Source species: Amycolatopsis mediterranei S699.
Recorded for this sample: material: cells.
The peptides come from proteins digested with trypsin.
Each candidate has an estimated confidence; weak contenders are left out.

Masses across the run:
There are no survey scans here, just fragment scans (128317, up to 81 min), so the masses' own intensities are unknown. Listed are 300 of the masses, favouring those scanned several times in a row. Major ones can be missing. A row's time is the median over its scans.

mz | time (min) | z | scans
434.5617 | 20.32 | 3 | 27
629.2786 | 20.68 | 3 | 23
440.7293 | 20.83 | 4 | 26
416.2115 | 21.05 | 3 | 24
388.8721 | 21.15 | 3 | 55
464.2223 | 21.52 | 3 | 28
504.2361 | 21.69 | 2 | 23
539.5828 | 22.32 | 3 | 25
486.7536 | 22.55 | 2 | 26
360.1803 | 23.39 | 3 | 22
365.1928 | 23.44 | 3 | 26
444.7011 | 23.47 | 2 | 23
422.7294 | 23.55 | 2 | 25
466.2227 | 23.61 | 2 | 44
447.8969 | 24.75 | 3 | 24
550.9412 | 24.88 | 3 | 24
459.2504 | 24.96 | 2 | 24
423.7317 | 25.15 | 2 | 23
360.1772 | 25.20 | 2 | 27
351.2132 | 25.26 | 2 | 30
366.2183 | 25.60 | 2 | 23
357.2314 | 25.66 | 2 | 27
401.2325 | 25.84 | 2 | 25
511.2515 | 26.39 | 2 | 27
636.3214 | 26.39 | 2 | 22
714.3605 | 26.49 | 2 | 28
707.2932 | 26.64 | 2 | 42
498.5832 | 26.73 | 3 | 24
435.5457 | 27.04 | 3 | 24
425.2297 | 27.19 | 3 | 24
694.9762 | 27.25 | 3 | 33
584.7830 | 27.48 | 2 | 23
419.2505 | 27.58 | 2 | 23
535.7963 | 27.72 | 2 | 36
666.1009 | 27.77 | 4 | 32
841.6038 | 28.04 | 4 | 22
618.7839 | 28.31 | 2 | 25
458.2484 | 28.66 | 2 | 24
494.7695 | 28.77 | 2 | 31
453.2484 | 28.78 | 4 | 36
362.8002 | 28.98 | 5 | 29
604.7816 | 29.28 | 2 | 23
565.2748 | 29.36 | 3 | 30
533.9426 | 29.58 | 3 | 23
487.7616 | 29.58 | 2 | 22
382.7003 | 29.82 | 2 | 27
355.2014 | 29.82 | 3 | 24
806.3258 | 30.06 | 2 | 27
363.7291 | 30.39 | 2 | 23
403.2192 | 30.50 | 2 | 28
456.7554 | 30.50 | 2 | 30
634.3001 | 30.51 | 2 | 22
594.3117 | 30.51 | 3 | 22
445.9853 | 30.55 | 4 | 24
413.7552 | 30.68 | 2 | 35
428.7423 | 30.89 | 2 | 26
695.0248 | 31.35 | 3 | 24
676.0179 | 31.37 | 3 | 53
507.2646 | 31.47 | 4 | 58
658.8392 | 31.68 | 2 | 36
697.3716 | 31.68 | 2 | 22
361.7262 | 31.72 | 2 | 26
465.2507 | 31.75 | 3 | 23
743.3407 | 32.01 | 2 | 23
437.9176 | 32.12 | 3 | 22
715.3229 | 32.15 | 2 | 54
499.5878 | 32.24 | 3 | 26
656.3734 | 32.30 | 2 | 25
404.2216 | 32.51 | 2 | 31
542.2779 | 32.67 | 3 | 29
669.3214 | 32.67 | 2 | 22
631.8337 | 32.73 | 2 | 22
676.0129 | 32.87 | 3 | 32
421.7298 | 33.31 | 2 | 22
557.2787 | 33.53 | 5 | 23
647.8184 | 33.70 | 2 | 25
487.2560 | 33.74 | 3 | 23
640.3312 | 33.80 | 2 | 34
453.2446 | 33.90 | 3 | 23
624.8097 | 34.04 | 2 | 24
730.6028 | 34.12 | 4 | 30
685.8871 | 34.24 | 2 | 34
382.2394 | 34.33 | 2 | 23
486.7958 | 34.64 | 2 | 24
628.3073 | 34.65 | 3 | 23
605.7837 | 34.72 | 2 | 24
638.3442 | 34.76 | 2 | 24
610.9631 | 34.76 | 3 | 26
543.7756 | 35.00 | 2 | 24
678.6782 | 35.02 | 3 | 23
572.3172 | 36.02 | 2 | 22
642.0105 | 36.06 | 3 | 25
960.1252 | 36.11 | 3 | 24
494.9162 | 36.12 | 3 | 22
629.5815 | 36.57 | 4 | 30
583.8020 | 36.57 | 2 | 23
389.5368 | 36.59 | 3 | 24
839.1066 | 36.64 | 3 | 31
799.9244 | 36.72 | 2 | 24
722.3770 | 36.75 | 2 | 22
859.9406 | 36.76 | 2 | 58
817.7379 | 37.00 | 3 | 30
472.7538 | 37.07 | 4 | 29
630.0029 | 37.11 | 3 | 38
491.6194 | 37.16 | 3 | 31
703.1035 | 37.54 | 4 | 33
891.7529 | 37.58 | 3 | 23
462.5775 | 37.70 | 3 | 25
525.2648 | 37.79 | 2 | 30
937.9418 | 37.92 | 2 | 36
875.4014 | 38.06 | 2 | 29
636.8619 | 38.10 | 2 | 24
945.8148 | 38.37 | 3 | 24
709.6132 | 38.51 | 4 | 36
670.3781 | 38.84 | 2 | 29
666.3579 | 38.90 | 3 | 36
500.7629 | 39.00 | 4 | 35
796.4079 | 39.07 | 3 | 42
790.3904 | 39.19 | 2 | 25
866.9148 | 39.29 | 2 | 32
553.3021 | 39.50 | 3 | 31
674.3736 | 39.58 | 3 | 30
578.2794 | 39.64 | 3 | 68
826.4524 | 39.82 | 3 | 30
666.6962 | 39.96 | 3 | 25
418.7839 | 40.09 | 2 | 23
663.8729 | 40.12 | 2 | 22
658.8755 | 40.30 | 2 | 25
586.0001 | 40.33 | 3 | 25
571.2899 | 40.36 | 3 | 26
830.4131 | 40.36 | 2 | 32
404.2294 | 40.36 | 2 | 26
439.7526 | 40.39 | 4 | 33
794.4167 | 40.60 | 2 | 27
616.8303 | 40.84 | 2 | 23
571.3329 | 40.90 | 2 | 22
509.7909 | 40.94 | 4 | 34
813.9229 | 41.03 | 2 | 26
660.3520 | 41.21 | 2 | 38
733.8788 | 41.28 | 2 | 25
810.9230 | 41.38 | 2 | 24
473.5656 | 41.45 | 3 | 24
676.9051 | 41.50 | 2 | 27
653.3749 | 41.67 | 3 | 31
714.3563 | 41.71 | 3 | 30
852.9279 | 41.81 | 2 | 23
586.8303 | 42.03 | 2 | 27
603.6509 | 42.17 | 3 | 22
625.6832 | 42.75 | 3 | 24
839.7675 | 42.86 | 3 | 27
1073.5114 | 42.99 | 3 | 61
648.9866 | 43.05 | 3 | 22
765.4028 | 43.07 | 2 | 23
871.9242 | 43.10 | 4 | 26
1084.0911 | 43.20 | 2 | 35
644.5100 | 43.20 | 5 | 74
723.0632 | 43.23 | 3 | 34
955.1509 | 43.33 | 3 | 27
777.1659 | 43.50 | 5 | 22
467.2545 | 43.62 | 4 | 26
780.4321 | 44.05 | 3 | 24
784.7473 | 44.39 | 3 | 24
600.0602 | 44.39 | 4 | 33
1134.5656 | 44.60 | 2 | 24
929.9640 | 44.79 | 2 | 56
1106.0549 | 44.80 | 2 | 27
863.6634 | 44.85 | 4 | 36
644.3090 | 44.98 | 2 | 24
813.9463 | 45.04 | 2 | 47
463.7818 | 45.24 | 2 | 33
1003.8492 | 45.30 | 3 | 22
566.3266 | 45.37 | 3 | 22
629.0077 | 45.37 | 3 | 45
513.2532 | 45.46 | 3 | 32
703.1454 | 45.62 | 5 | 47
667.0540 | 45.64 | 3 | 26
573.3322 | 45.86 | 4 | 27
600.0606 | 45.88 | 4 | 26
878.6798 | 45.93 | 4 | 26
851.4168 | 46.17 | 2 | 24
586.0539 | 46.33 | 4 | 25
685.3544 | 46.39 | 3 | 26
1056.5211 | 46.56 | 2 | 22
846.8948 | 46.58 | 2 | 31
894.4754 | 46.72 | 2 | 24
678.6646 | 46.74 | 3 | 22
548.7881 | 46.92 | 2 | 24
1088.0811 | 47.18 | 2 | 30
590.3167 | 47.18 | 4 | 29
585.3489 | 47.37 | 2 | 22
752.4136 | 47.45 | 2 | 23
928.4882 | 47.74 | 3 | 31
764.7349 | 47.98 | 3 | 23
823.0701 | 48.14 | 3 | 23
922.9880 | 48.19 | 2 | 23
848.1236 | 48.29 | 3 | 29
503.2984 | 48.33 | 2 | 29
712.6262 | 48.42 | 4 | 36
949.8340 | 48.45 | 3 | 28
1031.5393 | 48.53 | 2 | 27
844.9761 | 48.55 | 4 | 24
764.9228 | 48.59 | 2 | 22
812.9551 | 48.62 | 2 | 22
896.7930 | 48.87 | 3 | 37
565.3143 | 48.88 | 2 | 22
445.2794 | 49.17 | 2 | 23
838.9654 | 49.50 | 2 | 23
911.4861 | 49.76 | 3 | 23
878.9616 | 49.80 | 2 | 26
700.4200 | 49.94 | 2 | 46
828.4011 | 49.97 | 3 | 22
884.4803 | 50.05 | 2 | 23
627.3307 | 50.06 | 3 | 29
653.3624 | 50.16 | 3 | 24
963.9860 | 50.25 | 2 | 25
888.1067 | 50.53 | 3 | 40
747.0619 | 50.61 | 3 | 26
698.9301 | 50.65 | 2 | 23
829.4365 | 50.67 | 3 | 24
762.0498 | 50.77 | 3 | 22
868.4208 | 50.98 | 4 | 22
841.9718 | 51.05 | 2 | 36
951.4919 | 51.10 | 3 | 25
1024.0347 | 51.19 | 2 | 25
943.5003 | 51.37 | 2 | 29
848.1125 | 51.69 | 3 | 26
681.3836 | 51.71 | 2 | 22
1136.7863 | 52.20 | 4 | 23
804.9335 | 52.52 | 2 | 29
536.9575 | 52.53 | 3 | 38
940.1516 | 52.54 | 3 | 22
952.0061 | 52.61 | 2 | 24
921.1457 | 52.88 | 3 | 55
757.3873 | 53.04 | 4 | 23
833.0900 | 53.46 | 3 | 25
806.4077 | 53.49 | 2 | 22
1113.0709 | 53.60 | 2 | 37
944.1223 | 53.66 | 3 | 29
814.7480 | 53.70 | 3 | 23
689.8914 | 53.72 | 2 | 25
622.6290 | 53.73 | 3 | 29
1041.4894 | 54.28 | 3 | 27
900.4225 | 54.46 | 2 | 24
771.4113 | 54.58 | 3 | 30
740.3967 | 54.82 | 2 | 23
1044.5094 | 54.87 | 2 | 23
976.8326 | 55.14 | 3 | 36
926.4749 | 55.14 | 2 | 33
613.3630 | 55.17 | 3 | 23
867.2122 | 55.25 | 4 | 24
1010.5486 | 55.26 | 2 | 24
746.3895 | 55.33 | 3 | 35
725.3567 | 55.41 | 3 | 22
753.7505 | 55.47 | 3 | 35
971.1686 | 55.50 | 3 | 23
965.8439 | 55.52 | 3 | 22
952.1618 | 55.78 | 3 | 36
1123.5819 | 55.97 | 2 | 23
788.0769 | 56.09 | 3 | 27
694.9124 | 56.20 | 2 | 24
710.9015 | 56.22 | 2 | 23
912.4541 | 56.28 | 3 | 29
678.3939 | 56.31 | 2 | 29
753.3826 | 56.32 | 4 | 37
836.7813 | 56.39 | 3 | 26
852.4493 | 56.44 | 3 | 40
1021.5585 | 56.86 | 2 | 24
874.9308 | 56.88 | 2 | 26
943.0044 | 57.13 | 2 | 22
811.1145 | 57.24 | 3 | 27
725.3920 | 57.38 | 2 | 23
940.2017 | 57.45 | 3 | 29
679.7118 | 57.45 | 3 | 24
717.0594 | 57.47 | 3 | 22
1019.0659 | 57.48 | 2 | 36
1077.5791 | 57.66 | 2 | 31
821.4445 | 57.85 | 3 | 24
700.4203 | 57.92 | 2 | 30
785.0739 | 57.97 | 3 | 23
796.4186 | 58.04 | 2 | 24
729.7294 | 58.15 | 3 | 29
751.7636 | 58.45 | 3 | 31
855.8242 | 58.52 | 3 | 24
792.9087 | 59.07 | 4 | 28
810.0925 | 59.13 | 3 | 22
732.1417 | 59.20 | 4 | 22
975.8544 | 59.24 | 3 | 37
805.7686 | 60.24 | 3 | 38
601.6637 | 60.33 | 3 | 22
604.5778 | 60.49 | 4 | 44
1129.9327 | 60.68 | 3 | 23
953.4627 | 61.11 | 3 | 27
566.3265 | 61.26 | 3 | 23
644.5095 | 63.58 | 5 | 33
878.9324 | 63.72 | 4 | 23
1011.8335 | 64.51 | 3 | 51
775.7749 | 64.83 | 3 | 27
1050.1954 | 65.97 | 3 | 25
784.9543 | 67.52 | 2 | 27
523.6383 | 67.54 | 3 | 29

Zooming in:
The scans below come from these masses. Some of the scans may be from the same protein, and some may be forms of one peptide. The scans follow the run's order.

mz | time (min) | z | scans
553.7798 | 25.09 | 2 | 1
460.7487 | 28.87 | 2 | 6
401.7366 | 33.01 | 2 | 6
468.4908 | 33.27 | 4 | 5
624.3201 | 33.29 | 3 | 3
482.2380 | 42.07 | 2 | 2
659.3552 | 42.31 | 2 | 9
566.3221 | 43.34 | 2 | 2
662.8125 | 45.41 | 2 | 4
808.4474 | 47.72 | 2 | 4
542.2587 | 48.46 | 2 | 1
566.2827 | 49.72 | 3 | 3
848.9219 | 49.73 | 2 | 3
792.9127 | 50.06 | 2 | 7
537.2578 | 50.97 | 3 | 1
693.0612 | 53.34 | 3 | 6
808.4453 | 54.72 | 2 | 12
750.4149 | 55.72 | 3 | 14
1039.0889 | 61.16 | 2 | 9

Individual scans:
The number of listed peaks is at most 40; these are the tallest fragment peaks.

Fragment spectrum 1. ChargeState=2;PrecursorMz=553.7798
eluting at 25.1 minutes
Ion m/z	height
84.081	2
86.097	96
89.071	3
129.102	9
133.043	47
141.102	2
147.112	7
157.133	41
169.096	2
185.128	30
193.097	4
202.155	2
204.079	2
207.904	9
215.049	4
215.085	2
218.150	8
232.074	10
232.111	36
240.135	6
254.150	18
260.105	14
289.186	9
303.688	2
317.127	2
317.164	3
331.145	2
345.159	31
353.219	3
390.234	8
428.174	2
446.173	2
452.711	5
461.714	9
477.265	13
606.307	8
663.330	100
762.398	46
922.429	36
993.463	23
Marked peaks: 147.112 is y1 +K; 218.150 is y2 +A; 289.186 is y3 +A; 390.234 is y4 +T; 477.265 is y5 +S; 606.307 is y6 +E; 663.330 is y7 +G; 762.398 is y8 +V; 922.429 is y9 +C(+57.02); 461.714 is y9++; 993.463 is y10 +A; 185.128 is b2 +IA; 345.159 is b3 +C(+57.02); 129.102 is y1-H2O; 452.711 is y9-H2O++; 157.133 is a2; 317.164 is a3; 204.079 is internal AC(+57.02)-CO; 232.074 is internal AC(+57.02); 232.111 is internal C(+57.02)V-CO; 260.105 is internal C(+57.02)V; 317.127 is internal C(+57.02)VG; 331.145 is internal AC(+57.02)V; 84.081 is immonium K-NH3; 86.097 is immonium L/I; 133.043 is immonium C(cam)
Peptide call: IAC(+57.02)VGESTAAK
Est. probability: 0.99
Protein: uroporphyrinogen-III C-methyltransferase (RAM_02475, A0A9R0NQX2)

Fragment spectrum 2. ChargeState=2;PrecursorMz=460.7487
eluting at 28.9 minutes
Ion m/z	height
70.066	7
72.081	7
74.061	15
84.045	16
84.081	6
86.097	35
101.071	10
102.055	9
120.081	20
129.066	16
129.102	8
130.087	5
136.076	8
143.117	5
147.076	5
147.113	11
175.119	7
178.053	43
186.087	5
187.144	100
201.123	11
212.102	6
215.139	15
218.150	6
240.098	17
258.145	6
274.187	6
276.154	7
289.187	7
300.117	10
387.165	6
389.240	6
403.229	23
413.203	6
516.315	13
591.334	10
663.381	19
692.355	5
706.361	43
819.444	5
Marked peaks: 147.113 is y1 +K; 276.154 is y2 +E; 389.240 is y3 +L; 591.334 is y5 +TT; 706.361 is y6 +D; 819.444 is y7 +L; 215.139 is b2 +TL; 129.102 is y1-H2O; 130.087 is y1-NH3; 258.145 is y2-H2O; 413.203 is b4-H2O; 74.061 is a1; 187.144 is a2; 84.045 is immonium E-H2O; 84.081 is immonium K-NH3; 86.097 is immonium L/I; 102.055 is immonium E
Peptide call: TLDTTLEK
Est. probability: 0.99
Protein: uroporphyrinogen-III C-methyltransferase (RAM_02475, A0A9R0NQX2)

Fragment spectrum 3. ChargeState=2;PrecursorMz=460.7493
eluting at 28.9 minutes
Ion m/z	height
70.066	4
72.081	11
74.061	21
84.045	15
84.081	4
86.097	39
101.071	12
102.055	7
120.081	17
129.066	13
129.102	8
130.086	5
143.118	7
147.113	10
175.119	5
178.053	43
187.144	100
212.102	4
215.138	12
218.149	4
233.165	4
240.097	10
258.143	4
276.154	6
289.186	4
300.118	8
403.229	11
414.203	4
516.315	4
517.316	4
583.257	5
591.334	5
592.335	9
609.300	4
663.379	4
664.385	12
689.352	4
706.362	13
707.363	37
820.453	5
Same precursor as scan 2 and at about the same time. Recurring here: scan 2's b2, y1, y2, y5 and y6.
Marked peaks: 147.113 is y1 +K; 276.154 is y2 +E; 591.334 is y5 +TTL; 706.362 is y6 +D; 215.138 is b2 +TL; 129.102 is y1-H2O; 130.086 is y1-NH3; 258.143 is y2-H2O; 74.061 is a1; 187.144 is a2; 84.045 is immonium E-H2O; 84.081 is immonium K-NH3; 86.097 is immonium L/I; 102.055 is immonium E
Peptide call: TLDTTLEK
Est. probability: 0.99
Protein: uroporphyrinogen-III C-methyltransferase (RAM_02475, A0A9R0NQX2)

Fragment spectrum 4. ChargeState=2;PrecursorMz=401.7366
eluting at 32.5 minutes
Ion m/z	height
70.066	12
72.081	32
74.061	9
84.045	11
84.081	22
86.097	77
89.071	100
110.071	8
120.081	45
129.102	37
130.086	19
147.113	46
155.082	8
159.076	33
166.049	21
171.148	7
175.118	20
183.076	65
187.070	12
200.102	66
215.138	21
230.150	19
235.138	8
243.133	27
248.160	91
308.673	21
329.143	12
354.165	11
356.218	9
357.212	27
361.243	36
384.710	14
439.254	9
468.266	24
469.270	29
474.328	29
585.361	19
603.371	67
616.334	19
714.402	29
Marked peaks: 147.113 is y1 +K; 248.160 is y2 +T; 361.243 is y3 +L; 474.328 is y4 +L; 603.371 is y5 +E; 200.102 is b2 +AQ; 329.143 is b3 +E; 129.102 is y1-H2O; 130.086 is y1-NH3; 230.150 is y2-H2O; 585.361 is y5-H2O; 714.402 is y6-NH3; 357.212 is y6-H2O++; 183.076 is b2-NH3; 215.138 is internal LT; 243.133 is internal EL; 356.218 is internal ELL; 74.061 is immonium T; 84.045 is immonium E-H2O; 84.081 is immonium K-NH3; 86.097 is immonium L/I
Peptide call: AQELLTK
Est. probability: 0.99
Protein: uroporphyrinogen-III C-methyltransferase (RAM_02475, A0A9R0NQX2)

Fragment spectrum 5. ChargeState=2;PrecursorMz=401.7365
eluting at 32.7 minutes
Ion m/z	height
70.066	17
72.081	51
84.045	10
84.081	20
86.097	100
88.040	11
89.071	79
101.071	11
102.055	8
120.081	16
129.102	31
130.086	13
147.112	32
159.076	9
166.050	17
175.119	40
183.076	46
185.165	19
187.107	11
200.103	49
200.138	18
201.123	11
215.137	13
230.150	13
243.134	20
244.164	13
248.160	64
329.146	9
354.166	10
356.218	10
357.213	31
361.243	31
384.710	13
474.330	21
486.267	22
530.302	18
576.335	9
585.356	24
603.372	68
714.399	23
Same precursor as scan 4 and at about the same time. The peaks in common include scan 4's b2, b3, y1, y2, y3, y4 and y5.
Marked peaks: 147.112 is y1 +K; 248.160 is y2 +T; 361.243 is y3 +L; 474.330 is y4 +L; 603.372 is y5 +E; 200.103 is b2 +AQ; 329.146 is b3 +E; 129.102 is y1-H2O; 130.086 is y1-NH3; 230.150 is y2-H2O; 585.356 is y5-H2O; 714.399 is y6-NH3; 357.213 is y6-H2O++; 183.076 is b2-NH3; 215.137 is internal LT; 243.134 is internal EL; 356.218 is internal ELL; 84.045 is immonium E-H2O; 84.081 is immonium K-NH3; 86.097 is immonium L/I; 101.071 is immonium Q; 102.055 is immonium E
Peptide call: AQELLTK
Est. probability: 0.99
Protein: uroporphyrinogen-III C-methyltransferase (RAM_02475, A0A9R0NQX2)

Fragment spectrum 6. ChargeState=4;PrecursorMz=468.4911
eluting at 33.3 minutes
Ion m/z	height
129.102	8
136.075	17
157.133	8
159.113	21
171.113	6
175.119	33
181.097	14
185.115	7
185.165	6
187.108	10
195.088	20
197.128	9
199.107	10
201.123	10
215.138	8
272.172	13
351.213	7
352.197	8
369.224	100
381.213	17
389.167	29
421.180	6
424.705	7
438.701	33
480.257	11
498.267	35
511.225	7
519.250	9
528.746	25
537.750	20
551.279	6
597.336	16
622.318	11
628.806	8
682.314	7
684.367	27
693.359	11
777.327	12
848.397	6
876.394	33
Marked peaks: 175.119 is y1 +R; 272.172 is y2 +P; 369.224 is y3 +P; 185.115 is y3++; 498.267 is y4 +E; 597.336 is y5 +V; 684.367 is y6 +S; 195.088 is b2 +GH; 511.225 is b6; 777.327 is b8 +HE; 389.167 is b8++; 876.394 is b9 +V; 438.701 is b9++; 537.750 is b11++ +PT; 351.213 is y3-H2O; 352.197 is y3-NH3; 480.257 is y4-H2O; 528.746 is b11-H2O++; 628.806 is b13-H2O++; 848.397 is a9; 159.113 is internal SV-CO; 171.113 is internal PT-CO; 181.097 is internal PT-H2O; 187.108 is internal SV; 197.128 is internal VP; 199.107 is internal PT; 201.123 is internal IS; 215.138 is internal TI
Peptide call: GHGATSHEVPTISVEPPR
Est. probability: 0.99
Protein: uroporphyrinogen-III C-methyltransferase (RAM_02475, A0A9R0NQX2)

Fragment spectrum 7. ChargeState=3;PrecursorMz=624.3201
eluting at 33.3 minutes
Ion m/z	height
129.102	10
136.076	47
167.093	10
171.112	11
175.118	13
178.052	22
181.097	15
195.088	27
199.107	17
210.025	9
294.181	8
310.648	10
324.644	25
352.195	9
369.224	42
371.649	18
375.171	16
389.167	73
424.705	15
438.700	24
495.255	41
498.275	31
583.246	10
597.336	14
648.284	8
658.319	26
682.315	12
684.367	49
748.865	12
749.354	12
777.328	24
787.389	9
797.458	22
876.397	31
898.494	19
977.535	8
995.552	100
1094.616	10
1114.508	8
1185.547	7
The same neutral mass as scan 6, at another charge and at about the same time. Shared peaks include scan 6's b8, b8++, b9, b9++, y1, y3, y5 and y6.
Marked peaks: 175.118 is y1 +R; 369.224 is y3 +PP; 597.336 is y5 +VE; 684.367 is y6 +S; 797.458 is y7 +I; 898.494 is y8 +T; 995.552 is y9 +P; 1094.616 is y10 +V; 195.088 is b2 +GH; 648.284 is b7; 324.644 is b7++; 777.328 is b8 +E; 389.167 is b8++; 876.397 is b9 +V; 438.700 is b9++; 352.195 is y3-NH3; 977.535 is y9-H2O; 167.093 is a2; 171.112 is internal PT-CO; 181.097 is internal PT-H2O; 199.107 is internal PT
Peptide call: GHGATSHEVPTISVEPPR
Est. probability: 0.99
Protein: uroporphyrinogen-III C-methyltransferase (RAM_02475, A0A9R0NQX2)

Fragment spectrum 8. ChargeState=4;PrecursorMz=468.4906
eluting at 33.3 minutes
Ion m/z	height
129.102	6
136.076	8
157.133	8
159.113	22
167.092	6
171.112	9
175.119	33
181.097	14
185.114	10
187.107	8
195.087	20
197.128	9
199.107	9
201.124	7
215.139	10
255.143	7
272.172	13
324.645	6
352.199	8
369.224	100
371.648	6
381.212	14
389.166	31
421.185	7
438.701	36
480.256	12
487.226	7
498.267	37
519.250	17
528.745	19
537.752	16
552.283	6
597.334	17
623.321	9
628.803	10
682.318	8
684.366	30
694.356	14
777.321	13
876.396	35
The same precursor as scan 6 and at about the same time. The peaks in common include that scan's b11++, y1, y2, y3, y3++, y4, y5 and y6.
Marked peaks: 175.119 is y1 +R; 272.172 is y2 +P; 369.224 is y3 +P; 185.114 is y3++; 498.267 is y4 +E; 597.334 is y5 +V; 684.366 is y6 +S; 195.087 is b2 +GH; 324.645 is b7++; 777.321 is b8 +E; 389.166 is b8++; 876.396 is b9 +V; 438.701 is b9++; 487.226 is b10++ +P; 537.752 is b11++ +T; 255.143 is y2-NH3; 352.199 is y3-NH3; 480.256 is y4-H2O; 528.745 is b11-H2O++; 628.803 is b13-H2O++; 167.092 is a2; 159.113 is internal SV-CO; 171.112 is internal PT-CO; 181.097 is internal PT-H2O; 187.107 is internal SV; 197.128 is internal VP; 199.107 is internal PT; 201.124 is internal IS; 215.139 is internal TI
Peptide call: GHGATSHEVPTISVEPPR
Est. probability: 0.99
Protein: uroporphyrinogen-III C-methyltransferase (RAM_02475, A0A9R0NQX2)

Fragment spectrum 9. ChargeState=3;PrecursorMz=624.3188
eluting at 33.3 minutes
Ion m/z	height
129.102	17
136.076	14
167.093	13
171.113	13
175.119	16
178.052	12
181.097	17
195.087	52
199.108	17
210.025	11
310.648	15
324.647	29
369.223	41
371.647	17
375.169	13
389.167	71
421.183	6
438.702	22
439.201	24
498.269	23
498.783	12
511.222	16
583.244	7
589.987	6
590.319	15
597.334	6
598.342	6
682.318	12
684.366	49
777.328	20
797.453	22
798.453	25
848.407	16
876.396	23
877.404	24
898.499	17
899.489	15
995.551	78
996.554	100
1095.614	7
Same neutral mass as scan 6, at another charge and at about the same time. Recurring here: scan 6's b8++, b9, b9++, y1, y3, y4, y5 and y6.
Marked peaks: 175.119 is y1 +R; 369.223 is y3 +PP; 498.269 is y4 +E; 597.334 is y5 +V; 684.366 is y6 +S; 797.453 is y7 +I; 898.499 is y8 +T; 995.551 is y9 +P; 195.087 is b2 +GH; 511.222 is b6; 324.647 is b7++ +H; 777.328 is b8 +E; 389.167 is b8++; 876.396 is b9 +V; 438.702 is b9++; 167.093 is a2; 171.113 is internal PT-CO; 181.097 is internal PT-H2O; 199.108 is internal PT; 439.201 is b9++ isotope; 877.404 is b9 isotope
Peptide call: GHGATSHEVPTISVEPPR
Est. probability: 0.99
Protein: uroporphyrinogen-III C-methyltransferase (RAM_02475, A0A9R0NQX2)

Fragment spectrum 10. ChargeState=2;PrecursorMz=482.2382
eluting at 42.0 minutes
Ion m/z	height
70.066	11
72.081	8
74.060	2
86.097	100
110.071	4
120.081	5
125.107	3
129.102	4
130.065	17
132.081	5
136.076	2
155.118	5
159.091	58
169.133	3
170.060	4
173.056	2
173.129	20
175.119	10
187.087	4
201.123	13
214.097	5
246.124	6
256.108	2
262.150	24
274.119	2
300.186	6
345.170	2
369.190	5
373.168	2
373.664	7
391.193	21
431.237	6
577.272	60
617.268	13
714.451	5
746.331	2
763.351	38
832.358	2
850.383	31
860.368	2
Marked peaks: 175.119 is y1 +R; 262.150 is y2 +S; 391.193 is y3 +E; 577.272 is y4 +W; 763.351 is y5 +W; 850.383 is y6 +S; 201.123 is b2 +LS; 746.331 is y5-NH3; 373.664 is y5-NH3++; 369.190 is b3-H2O; 173.129 is a2; 246.124 is internal SW-CO; 256.108 is internal SW-H2O; 274.119 is internal SW; 345.170 is internal WW-CO; 373.168 is internal WW; 86.097 is immonium L/I; 159.091 is immonium W
Peptide call: LSWWESR
Est. probability: 0.99
Protein: uroporphyrinogen-III C-methyltransferase (RAM_02475, A0A9R0NQX2)

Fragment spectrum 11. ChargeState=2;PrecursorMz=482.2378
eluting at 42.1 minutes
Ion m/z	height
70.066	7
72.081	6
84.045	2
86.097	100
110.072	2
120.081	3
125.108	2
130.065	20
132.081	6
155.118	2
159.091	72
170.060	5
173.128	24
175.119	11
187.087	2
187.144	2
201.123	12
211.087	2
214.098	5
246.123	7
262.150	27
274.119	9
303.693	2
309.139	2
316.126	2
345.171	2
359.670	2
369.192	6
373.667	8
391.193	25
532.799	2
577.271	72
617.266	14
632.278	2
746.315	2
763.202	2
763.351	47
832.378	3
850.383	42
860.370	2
The same precursor as scan 10 and at about the same time. Shared peaks include scan 10's b2, y1, y2, y3, y4, y5 and y6.
Marked peaks: 175.119 is y1 +R; 262.150 is y2 +S; 391.193 is y3 +E; 577.271 is y4 +W; 763.351 is y5 +W; 850.383 is y6 +S; 201.123 is b2 +LS; 373.667 is y5-NH3++; 832.378 is y6-H2O; 369.192 is b3-H2O; 173.128 is a2; 246.123 is internal SW-CO; 274.119 is internal SW; 316.126 is internal WE; 84.045 is immonium E-H2O; 86.097 is immonium L/I; 159.091 is immonium W
Peptide call: LSWWESR
Est. probability: 0.99
Protein: uroporphyrinogen-III C-methyltransferase (RAM_02475, A0A9R0NQX2)

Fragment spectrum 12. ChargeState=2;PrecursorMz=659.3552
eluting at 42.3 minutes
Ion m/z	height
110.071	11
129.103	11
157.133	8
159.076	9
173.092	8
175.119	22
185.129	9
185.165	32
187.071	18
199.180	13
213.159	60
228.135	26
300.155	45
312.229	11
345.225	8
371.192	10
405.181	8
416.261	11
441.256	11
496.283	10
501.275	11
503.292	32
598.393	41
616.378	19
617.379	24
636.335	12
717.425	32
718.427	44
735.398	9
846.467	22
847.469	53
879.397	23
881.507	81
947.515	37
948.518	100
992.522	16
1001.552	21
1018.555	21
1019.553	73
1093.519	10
Marked peaks: 175.119 is y1 +R; 345.225 is y3 +GL; 416.261 is y4 +A; 503.292 is y5 +S; 616.378 is y6 +L; 717.425 is y7 +T; 846.467 is y8 +E; 947.515 is y9 +T; 1018.555 is y10 +A; 187.071 is b2 +AD; 300.155 is b3 +I; 371.192 is b4 +A; 159.076 is a2
Peptide call: ADIATETLSAGLR
Est. probability: 0.99
Protein: uroporphyrinogen-III C-methyltransferase (RAM_02475, A0A9R0NQX2)

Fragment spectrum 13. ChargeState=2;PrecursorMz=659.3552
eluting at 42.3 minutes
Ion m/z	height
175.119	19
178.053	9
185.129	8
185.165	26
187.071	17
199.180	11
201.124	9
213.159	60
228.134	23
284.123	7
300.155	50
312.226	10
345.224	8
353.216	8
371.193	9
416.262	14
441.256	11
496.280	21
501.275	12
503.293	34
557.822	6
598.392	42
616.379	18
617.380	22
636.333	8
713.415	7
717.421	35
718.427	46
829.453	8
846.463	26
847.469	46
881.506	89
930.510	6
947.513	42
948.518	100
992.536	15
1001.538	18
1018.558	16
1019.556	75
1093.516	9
Same precursor as scan 12 and at about the same time. Shared peaks include that scan's y3, y4, y5, y6, y7, y8, y9 and y10.
Marked peaks: 175.119 is y1 +R; 345.224 is y3 +GL; 416.262 is y4 +A; 503.293 is y5 +S; 616.379 is y6 +L; 717.421 is y7 +T; 846.463 is y8 +E; 947.513 is y9 +T; 1018.558 is y10 +A; 187.071 is b2 +AD; 300.155 is b3 +I; 371.193 is b4 +A
Peptide call: ADIATETLSAGLR
Est. probability: 0.99
Protein: uroporphyrinogen-III C-methyltransferase (RAM_02475, A0A9R0NQX2)

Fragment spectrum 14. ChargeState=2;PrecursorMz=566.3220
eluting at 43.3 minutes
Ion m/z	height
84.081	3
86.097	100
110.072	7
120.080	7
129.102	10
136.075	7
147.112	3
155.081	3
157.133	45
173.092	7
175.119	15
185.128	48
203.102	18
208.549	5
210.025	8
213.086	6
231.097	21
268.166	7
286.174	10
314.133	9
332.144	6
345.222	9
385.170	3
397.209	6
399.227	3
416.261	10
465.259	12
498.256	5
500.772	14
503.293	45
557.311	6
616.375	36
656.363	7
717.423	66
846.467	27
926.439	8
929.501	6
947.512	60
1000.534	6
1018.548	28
Compared with scan 12, this peptide measures about 186.07 Da lighter. The peaks in common include scan 12's y3, y4, y5, y6, y7, y8, y9 and y10. Shifted by that mass: that scan's b4 to 185.128 (b2 here).
Marked peaks: 175.119 is y1 +R; 345.222 is y3 +GL; 416.261 is y4 +A; 503.293 is y5 +S; 616.375 is y6 +L; 717.423 is y7 +T; 846.467 is y8 +E; 947.512 is y9 +T; 1018.548 is y10 +A; 185.128 is b2 +IA; 286.174 is b3 +T; 929.501 is y9-H2O; 465.259 is y9-H2O++; 1000.534 is y10-H2O; 500.772 is y10-H2O++; 268.166 is b3-H2O; 397.209 is b4-H2O; 498.256 is b5-H2O; 157.133 is a2; 557.311 is precursor-H2O++; 155.081 is internal AT-H2O; 173.092 is internal AT; 203.102 is internal TE-CO; 213.086 is internal TE-H2O; 231.097 is internal TE; 314.133 is internal TET-H2O; 332.144 is internal TET; 86.097 is immonium L/I
Peptide call: IATETLSAGLR
Est. probability: 0.99
Protein: uroporphyrinogen-III C-methyltransferase (RAM_02475, A0A9R0NQX2)

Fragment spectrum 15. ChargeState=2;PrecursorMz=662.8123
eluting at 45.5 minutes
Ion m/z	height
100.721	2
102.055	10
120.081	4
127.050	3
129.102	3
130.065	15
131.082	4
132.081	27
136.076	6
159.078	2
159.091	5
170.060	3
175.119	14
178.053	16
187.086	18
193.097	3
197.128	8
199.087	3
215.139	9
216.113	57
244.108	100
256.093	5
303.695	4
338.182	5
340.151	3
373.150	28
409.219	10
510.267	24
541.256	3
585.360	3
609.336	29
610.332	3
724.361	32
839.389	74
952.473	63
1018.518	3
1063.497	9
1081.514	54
Marked peaks: 175.119 is y1 +R; 338.182 is y2 +Y; 409.219 is y3 +A; 510.267 is y4 +T; 609.336 is y5 +V; 724.361 is y6 +D; 839.389 is y7 +D; 952.473 is y8 +I; 1081.514 is y9 +E; 541.256 is y9++; 244.108 is b2 +GW; 373.150 is b3 +E; 1063.497 is y9-H2O; 216.113 is a2; 102.055 is immonium E; 136.076 is immonium Y; 159.091 is immonium W
Peptide call: GWEIDDVTAYR
Est. probability: 0.99
Protein: uroporphyrinogen-III C-methyltransferase (RAM_02475, A0A9R0NQX2)

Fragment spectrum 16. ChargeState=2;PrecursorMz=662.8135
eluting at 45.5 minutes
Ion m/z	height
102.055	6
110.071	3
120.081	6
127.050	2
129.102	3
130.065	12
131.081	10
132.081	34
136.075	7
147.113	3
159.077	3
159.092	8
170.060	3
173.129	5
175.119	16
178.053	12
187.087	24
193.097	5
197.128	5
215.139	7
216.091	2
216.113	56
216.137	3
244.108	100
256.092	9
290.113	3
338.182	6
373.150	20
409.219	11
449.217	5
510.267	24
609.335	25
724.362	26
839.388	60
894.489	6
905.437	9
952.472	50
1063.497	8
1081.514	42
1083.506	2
The same precursor as scan 15 and at about the same time. Shared peaks include scan 15's y2, y3, y4, y5, y6, y7, y8 and y9.
Marked peaks: 175.119 is y1 +R; 338.182 is y2 +Y; 409.219 is y3 +A; 510.267 is y4 +T; 609.335 is y5 +V; 724.362 is y6 +D; 839.388 is y7 +D; 952.472 is y8 +I; 1081.514 is y9 +E; 244.108 is b2 +GW; 373.150 is b3 +E; 1063.497 is y9-H2O; 216.113 is a2; 102.055 is immonium E; 136.075 is immonium Y; 159.092 is immonium W
Peptide call: GWEIDDVTAYR
Est. probability: 0.99
Protein: uroporphyrinogen-III C-methyltransferase (RAM_02475, A0A9R0NQX2)

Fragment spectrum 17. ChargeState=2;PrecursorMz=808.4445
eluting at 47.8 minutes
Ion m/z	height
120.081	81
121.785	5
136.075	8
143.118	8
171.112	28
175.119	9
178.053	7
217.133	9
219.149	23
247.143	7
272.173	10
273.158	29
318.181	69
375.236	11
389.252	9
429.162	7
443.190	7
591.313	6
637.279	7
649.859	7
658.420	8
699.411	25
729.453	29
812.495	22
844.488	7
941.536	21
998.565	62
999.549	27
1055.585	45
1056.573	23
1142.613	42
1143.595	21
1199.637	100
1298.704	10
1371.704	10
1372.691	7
Marked peaks: 175.119 is y1 +R; 375.236 is y3 +TV; 658.420 is y6 +GLL; 729.453 is y7 +A; 844.488 is y8 +D; 998.565 is y10 +PG; 1055.585 is y11 +G; 1142.613 is y12 +S; 1199.637 is y13 +G; 1298.704 is y14 +V; 649.859 is y14++; 171.112 is b2 +VA; 318.181 is b3 +F; 591.313 is y13-H2O++; 143.118 is a2; 219.149 is internal FV-CO; 247.143 is internal FV; 120.081 is immonium F
Peptide call: VAFVGSGPGDAGLLTVR
Est. probability: 0.99
Protein: uroporphyrinogen-III C-methyltransferase (RAM_02475, A0A9R0NQX2)
Likely interfering peptide: FPSEDVELGGVTIPR, charge 2, m/z 808.41; its peaks: 272.173 is y2; 699.411 is y7; 812.495 is y8; 941.536 is y9; 1371.704 is y13

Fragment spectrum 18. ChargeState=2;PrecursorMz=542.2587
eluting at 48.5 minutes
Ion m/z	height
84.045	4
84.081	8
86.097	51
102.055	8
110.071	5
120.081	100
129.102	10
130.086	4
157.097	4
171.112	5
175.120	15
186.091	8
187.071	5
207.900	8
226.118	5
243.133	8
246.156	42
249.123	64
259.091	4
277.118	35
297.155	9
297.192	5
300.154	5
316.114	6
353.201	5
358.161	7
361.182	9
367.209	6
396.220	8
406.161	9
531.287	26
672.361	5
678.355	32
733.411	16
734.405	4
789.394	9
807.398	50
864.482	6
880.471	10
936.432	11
Marked peaks: 175.120 is y1 +R; 246.156 is y2 +A; 361.182 is y3 +D; 531.287 is y5 +GL; 678.355 is y6 +F; 807.398 is y7 +E; 936.432 is y8 +E; 277.118 is b2 +FE; 406.161 is b3 +E; 789.394 is y7-H2O; 249.123 is a2; 171.112 is internal GL; 187.071 is internal DA; 259.091 is internal EE; 300.154 is internal LDA; 84.045 is immonium E-H2O; 86.097 is immonium L/I; 102.055 is immonium E; 120.081 is immonium F
Peptide call: FEEFGLDAR
Est. probability: 0.99
Protein: uroporphyrinogen-III C-methyltransferase (RAM_02475, A0A9R0NQX2)

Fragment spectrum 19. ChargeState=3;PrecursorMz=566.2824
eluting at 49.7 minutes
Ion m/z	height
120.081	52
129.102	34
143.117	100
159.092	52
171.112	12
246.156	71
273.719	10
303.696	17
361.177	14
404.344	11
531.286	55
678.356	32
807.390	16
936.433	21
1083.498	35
Relative to scan 18, this peptide measures about 613.32 Da heavier. Shared peaks include that scan's y2, y3, y5, y6, y7 and y8.
Marked peaks: 246.156 is y2 +AR; 361.177 is y3 +D; 531.286 is y5 +GL; 678.356 is y6 +F; 807.390 is y7 +E; 936.433 is y8 +E; 1083.498 is y9 +F; 171.112 is b2 +AV; 143.117 is a2; 120.081 is immonium F; 159.092 is immonium W
Peptide call: AVWEKFEEFGLDAR
Est. probability: 0.99
Protein: uroporphyrinogen-III C-methyltransferase (RAM_02475, A0A9R0NQX2)

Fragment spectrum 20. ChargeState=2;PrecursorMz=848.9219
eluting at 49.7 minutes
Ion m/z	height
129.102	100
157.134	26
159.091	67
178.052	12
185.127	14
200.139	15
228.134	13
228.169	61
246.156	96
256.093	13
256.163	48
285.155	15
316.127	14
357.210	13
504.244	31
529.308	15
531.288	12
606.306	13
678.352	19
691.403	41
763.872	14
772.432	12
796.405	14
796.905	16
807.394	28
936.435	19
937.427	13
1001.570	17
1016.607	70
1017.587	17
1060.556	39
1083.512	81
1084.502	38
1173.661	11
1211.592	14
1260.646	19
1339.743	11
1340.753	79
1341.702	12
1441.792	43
Same neutral mass as scan 19, at another charge and at about the same time. Recurring here: that scan's y2, y5, y6, y7, y8 and y9.
Marked peaks: 246.156 is y2 +AR; 531.288 is y5 +GLD; 678.352 is y6 +F; 807.394 is y7 +E; 936.435 is y8 +E; 1083.512 is y9 +F; 1211.592 is y10 +K; 606.306 is y10++; 763.872 is y12++ +WE; 159.091 is immonium W
Peptide call: AVWEKFEEFGLDAR
Est. probability: 0.99
Protein: uroporphyrinogen-III C-methyltransferase (RAM_02475, A0A9R0NQX2)

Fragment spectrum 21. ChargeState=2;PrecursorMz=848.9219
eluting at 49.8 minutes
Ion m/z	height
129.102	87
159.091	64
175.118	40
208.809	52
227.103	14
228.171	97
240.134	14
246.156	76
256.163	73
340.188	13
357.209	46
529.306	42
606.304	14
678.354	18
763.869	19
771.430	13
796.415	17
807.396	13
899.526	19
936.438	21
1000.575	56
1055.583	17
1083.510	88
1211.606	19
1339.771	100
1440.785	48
The same precursor as scan 20 and at about the same time. Recurring here: scan 20's y2, y6, y7, y8, y9, y10, y10++ and y12++.
Marked peaks: 175.118 is y1 +R; 246.156 is y2 +A; 678.354 is y6; 807.396 is y7 +E; 936.438 is y8 +E; 1083.510 is y9 +F; 1211.606 is y10 +K; 606.304 is y10++; 763.869 is y12++ +WE; 159.091 is immonium W
Peptide call: AVWEKFEEFGLDAR
Est. probability: 0.99
Protein: uroporphyrinogen-III C-methyltransferase (RAM_02475, A0A9R0NQX2)

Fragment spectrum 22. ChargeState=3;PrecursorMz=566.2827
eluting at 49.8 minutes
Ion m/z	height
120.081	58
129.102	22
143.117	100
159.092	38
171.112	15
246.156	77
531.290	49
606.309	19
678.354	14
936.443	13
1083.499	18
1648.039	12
The same precursor as scan 19 and at about the same time. Shared peaks include scan 19's b2, y2, y5, y6, y8 and y9.
Marked peaks: 246.156 is y2 +AR; 531.290 is y5 +GLD; 678.354 is y6 +F; 936.443 is y8 +EE; 1083.499 is y9 +F; 606.309 is y10++ +K; 171.112 is b2 +AV; 143.117 is a2; 120.081 is immonium F; 159.092 is immonium W
Peptide call: AVWEKFEEFGLDAR
Est. probability: 0.99
Protein: uroporphyrinogen-III C-methyltransferase (RAM_02475, A0A9R0NQX2)

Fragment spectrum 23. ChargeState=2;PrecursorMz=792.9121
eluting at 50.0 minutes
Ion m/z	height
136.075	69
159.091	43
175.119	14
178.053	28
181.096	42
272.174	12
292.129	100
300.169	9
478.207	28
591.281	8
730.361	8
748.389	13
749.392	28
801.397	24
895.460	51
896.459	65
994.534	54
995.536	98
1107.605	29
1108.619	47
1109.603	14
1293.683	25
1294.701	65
Marked peaks: 175.119 is y1 +R; 748.389 is y7; 895.460 is y8 +F; 994.534 is y9 +V; 1107.605 is y10 +I; 1293.683 is y11 +W; 292.129 is b2 +YQ; 478.207 is b3 +W; 591.281 is b4 +I; 272.174 is internal WI-CO; 300.169 is internal WI; 136.075 is immonium Y; 159.091 is immonium W
Peptide call: YQWIVFTSTNAVR
Est. probability: 0.99
Protein: uroporphyrinogen-III C-methyltransferase (RAM_02475, A0A9R0NQX2)

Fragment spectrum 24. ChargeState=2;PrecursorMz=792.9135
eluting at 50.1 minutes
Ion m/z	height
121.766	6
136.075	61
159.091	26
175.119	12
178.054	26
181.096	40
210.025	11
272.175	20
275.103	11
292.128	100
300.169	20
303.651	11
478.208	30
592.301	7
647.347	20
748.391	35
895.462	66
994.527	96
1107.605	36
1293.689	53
The same precursor as scan 23 and at about the same time. Recurring here: scan 23's b2, b3, y1, y7, y8, y9, y10 and y11.
Marked peaks: 175.119 is y1 +R; 647.347 is y6; 748.391 is y7 +T; 895.462 is y8 +F; 994.527 is y9 +V; 1107.605 is y10 +I; 1293.689 is y11 +W; 292.128 is b2 +YQ; 478.208 is b3 +W; 275.103 is b2-NH3; 272.175 is internal WI-CO; 300.169 is internal WI; 136.075 is immonium Y; 159.091 is immonium W
Peptide call: YQWIVFTSTNAVR
Est. probability: 0.99
Protein: uroporphyrinogen-III C-methyltransferase (RAM_02475, A0A9R0NQX2)

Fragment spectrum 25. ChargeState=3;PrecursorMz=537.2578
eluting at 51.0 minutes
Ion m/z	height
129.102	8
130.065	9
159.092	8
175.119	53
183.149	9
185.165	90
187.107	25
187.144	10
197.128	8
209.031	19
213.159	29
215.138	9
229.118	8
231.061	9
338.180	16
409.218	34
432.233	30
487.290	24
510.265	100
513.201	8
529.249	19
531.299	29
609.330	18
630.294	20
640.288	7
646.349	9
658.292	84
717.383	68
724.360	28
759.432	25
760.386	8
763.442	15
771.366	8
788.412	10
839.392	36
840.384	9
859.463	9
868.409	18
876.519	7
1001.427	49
Relative to scan 16, the neutral mass is about 285.14 Da heavier. Recurring here: that scan's y1, y2, y3, y4, y5, y6 and y7. Shifted by that mass: that scan's b2 to 529.249 (b4 here), b3 to 658.292 (b5 here).
Marked peaks: 175.119 is y1 +R; 338.180 is y2 +Y; 409.218 is y3 +A; 510.265 is y4 +T; 609.330 is y5 +V; 724.360 is y6 +D; 839.392 is y7 +D; 529.249 is b4; 658.292 is b5 +E; 771.366 is b6 +I; 1001.427 is b8 +DD; 640.288 is b5-H2O; 630.294 is a5; 229.118 is internal ID; 231.061 is internal DD; 159.092 is immonium W
Peptide call: ERGWEIDDVTAYR
Est. probability: 0.99
Protein: uroporphyrinogen-III C-methyltransferase (RAM_02475, A0A9R0NQX2)

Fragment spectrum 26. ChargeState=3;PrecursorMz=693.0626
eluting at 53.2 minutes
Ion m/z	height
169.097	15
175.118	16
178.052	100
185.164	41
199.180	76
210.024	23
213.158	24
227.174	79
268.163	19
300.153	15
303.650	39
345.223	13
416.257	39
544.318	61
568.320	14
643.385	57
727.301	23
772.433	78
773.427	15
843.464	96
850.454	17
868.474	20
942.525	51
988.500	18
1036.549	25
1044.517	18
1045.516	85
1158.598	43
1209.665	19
Marked peaks: 175.118 is y1 +R; 345.223 is y3 +VA; 416.257 is y4 +A; 544.318 is y5 +Q; 643.385 is y6 +V; 772.433 is y7 +E; 843.464 is y8 +A; 942.525 is y9 +V; 213.158 is b2 +LV; 868.474 is b9; 1036.549 is b11 +PA; 850.454 is b9-H2O; 185.164 is a2; 169.097 is internal PA; 268.163 is internal PAV; 300.153 is internal TTP
Peptide call: LVAGDPLTTPAVVAEVQAVAR
Est. probability: 0.99
Protein: uroporphyrinogen-III C-methyltransferase (RAM_02475, A0A9R0NQX2)

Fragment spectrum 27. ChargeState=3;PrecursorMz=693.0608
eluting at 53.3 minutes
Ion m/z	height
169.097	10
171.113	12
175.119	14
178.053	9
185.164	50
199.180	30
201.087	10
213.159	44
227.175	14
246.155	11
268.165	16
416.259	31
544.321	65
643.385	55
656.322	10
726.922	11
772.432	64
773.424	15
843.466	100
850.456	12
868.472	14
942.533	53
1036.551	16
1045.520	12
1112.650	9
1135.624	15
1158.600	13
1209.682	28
The same precursor as scan 26 and at about the same time. Shared peaks include that scan's b11, y1, y4, y5, y6, y7, y8 and y9.
Marked peaks: 175.119 is y1 +R; 246.155 is y2 +A; 416.259 is y4 +AV; 544.321 is y5 +Q; 643.385 is y6 +V; 772.432 is y7 +E; 843.466 is y8 +A; 942.533 is y9 +V; 1112.650 is y11 +AV; 1209.682 is y12 +P; 213.159 is b2 +LV; 868.472 is b9; 1036.551 is b11 +PA; 1135.624 is b12 +V; 850.456 is b9-H2O; 185.164 is a2; 169.097 is internal PA; 171.113 is internal VA; 201.087 is internal AE; 268.165 is internal PAV
Peptide call: LVAGDPLTTPAVVAEVQAVAR
Est. probability: 0.99
Protein: uroporphyrinogen-III C-methyltransferase (RAM_02475, A0A9R0NQX2)

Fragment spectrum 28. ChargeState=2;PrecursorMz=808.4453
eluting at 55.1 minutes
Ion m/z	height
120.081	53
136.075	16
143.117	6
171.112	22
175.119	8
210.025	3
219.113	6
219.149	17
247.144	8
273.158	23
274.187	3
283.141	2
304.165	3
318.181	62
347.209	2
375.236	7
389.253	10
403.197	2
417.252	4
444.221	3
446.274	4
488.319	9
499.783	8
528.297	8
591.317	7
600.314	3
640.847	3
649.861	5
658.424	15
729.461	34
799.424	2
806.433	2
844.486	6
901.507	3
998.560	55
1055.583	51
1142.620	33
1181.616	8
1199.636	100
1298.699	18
The same precursor as scan 17, but 7 min later. The peaks in common include scan 17's y7, y8, y10, y11, y12, y13, y14 and y14++.
Marked peaks: 175.119 is y1 +R; 274.187 is y2 +V; 375.236 is y3 +T; 488.319 is y4 +L; 658.424 is y6 +GL; 729.461 is y7 +A; 844.486 is y8 +D; 901.507 is y9 +G; 998.560 is y10 +P; 499.783 is y10++; 1055.583 is y11 +G; 528.297 is y11++; 1142.620 is y12 +S; 1199.636 is y13 +G; 1298.699 is y14 +V; 649.861 is y14++; 171.112 is b2 +VA; 318.181 is b3 +F; 417.252 is b4 +V; 1181.616 is y13-H2O; 591.317 is y13-H2O++; 640.847 is y14-H2O++; 143.117 is a2; 389.253 is a4; 219.113 is internal AF; 219.149 is internal FV-CO; 247.144 is internal FV; 304.165 is internal FVG; 120.081 is immonium F
Peptide call: VAFVGSGPGDAGLLTVR
Est. probability: 0.99
Protein: uroporphyrinogen-III C-methyltransferase (RAM_02475, A0A9R0NQX2)

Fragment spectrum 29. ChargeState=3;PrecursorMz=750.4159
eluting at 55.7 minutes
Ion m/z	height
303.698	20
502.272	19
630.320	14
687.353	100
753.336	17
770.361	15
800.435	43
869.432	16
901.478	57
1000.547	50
Marked peaks: 502.272 is y5; 630.320 is y6 +Q; 687.353 is y7 +G; 800.435 is y8 +I; 901.478 is y9 +T; 1000.547 is y10 +V; 770.361 is b8; 869.432 is b9 +V; 753.336 is b8-NH3
Peptide call: VANDAGELVGPLIVTIGQAAGQR
Est. probability: 0.90
Protein: uroporphyrinogen-III C-methyltransferase (RAM_02475, A0A9R0NQX2)

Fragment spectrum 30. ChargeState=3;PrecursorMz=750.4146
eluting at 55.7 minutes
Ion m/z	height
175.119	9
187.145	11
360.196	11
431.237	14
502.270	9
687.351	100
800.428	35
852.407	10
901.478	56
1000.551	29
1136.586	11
Same precursor as scan 29 and at about the same time. The peaks in common include that scan's y5, y7, y8, y9 and y10.
Marked peaks: 175.119 is y1 +R; 360.196 is y3 +GQ; 431.237 is y4 +A; 502.270 is y5 +A; 687.351 is y7 +GQ; 800.428 is y8 +I; 901.478 is y9 +T; 1000.551 is y10 +V; 1136.586 is b12; 852.407 is b9-NH3
Peptide call: VANDAGELVGPLIVTIGQAAGQR
Est. probability: 0.90
Protein: uroporphyrinogen-III C-methyltransferase (RAM_02475, A0A9R0NQX2)

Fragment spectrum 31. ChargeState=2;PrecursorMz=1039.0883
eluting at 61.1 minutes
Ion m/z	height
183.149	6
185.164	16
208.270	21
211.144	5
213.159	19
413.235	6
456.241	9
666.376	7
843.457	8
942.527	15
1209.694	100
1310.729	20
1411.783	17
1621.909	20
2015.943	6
The same neutral mass as scan 27, at another charge, but 8 min later. Recurring here: scan 27's b2, y8, y9 and y12.
Marked peaks: 843.457 is y8; 942.527 is y9 +V; 1209.694 is y12 +PAV; 1310.729 is y13 +T; 1411.783 is y14 +T; 1621.909 is y16 +PL; 213.159 is b2 +LV; 456.241 is b5 +AGD; 666.376 is b7 +PL; 185.164 is a2; 183.149 is internal PL-CO; 211.144 is internal PL; 413.235 is internal PLTT
Peptide call: LVAGDPLTTPAVVAEVQAVAR
Est. probability: 0.90
Protein: uroporphyrinogen-III C-methyltransferase (RAM_02475, A0A9R0NQX2)

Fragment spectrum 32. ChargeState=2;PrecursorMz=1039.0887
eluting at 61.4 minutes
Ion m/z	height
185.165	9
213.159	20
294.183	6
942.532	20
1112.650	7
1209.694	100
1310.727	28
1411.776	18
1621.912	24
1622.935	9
The same precursor as scan 31 and at about the same time. The peaks in common include scan 31's b2, y9, y12, y13, y14 and y16.
Marked peaks: 942.532 is y9; 1112.650 is y11 +AV; 1209.694 is y12 +P; 1310.727 is y13 +T; 1411.776 is y14 +T; 1621.912 is y16 +PL; 213.159 is b2 +LV; 185.165 is a2
Peptide call: LVAGDPLTTPAVVAEVQAVAR
Est. probability: 0.90
Protein: uroporphyrinogen-III C-methyltransferase (RAM_02475, A0A9R0NQX2)

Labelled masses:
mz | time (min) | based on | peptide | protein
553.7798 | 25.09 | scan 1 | IAC(+57.02)VGESTAAK | uroporphyrinogen-III C-methyltransferase (A0A9R0NQX2)
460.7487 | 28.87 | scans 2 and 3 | TLDTTLEK | uroporphyrinogen-III C-methyltransferase (A0A9R0NQX2)
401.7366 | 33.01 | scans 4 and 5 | AQELLTK | uroporphyrinogen-III C-methyltransferase (A0A9R0NQX2)
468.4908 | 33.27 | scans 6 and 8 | GHGATSHEVPTISVEPPR | uroporphyrinogen-III C-methyltransferase (A0A9R0NQX2)
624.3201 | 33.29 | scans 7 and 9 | GHGATSHEVPTISVEPPR | uroporphyrinogen-III C-methyltransferase (A0A9R0NQX2)
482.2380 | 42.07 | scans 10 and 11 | LSWWESR | uroporphyrinogen-III C-methyltransferase (A0A9R0NQX2)
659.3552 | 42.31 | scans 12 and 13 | ADIATETLSAGLR | uroporphyrinogen-III C-methyltransferase (A0A9R0NQX2)
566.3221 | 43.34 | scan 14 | IATETLSAGLR | uroporphyrinogen-III C-methyltransferase (A0A9R0NQX2)
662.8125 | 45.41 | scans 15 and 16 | GWEIDDVTAYR | uroporphyrinogen-III C-methyltransferase (A0A9R0NQX2)
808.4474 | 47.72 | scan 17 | VAFVGSGPGDAGLLTVR | uroporphyrinogen-III C-methyltransferase (A0A9R0NQX2)
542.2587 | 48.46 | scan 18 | FEEFGLDAR | uroporphyrinogen-III C-methyltransferase (A0A9R0NQX2)
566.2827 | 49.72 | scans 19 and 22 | AVWEKFEEFGLDAR | uroporphyrinogen-III C-methyltransferase (A0A9R0NQX2)
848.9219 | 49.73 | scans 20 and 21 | AVWEKFEEFGLDAR | uroporphyrinogen-III C-methyltransferase (A0A9R0NQX2)
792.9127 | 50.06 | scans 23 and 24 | YQWIVFTSTNAVR | uroporphyrinogen-III C-methyltransferase (A0A9R0NQX2)
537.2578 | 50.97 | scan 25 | ERGWEIDDVTAYR | uroporphyrinogen-III C-methyltransferase (A0A9R0NQX2)
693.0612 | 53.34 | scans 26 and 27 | LVAGDPLTTPAVVAEVQAVAR | uroporphyrinogen-III C-methyltransferase (A0A9R0NQX2)
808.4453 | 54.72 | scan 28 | VAFVGSGPGDAGLLTVR | uroporphyrinogen-III C-methyltransferase (A0A9R0NQX2)
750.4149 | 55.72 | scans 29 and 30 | VANDAGELVGPLIVTIGQAAGQR | uroporphyrinogen-III C-methyltransferase (A0A9R0NQX2)
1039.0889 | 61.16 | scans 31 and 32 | LVAGDPLTTPAVVAEVQAVAR | uroporphyrinogen-III C-methyltransferase (A0A9R0NQX2)

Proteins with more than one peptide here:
- Scans 1, 2, 3, 4, 5, 6, 7, 8, 9, 10, 11, 12, 13, 14, 15, 16, 17, 18, 19, 20, 21, 22, 23, 24, 25, 26, 27, 28, 29, 30, 31 and 32: 15 peptides of uroporphyrinogen-III C-methyltransferase (RAM_02475, A0A9R0NQX2). These scans cover residues 11-34, 85-105, 195-225, 228-234, 259-276, 293-319, 326-336 and 379-404 of its 510 residues.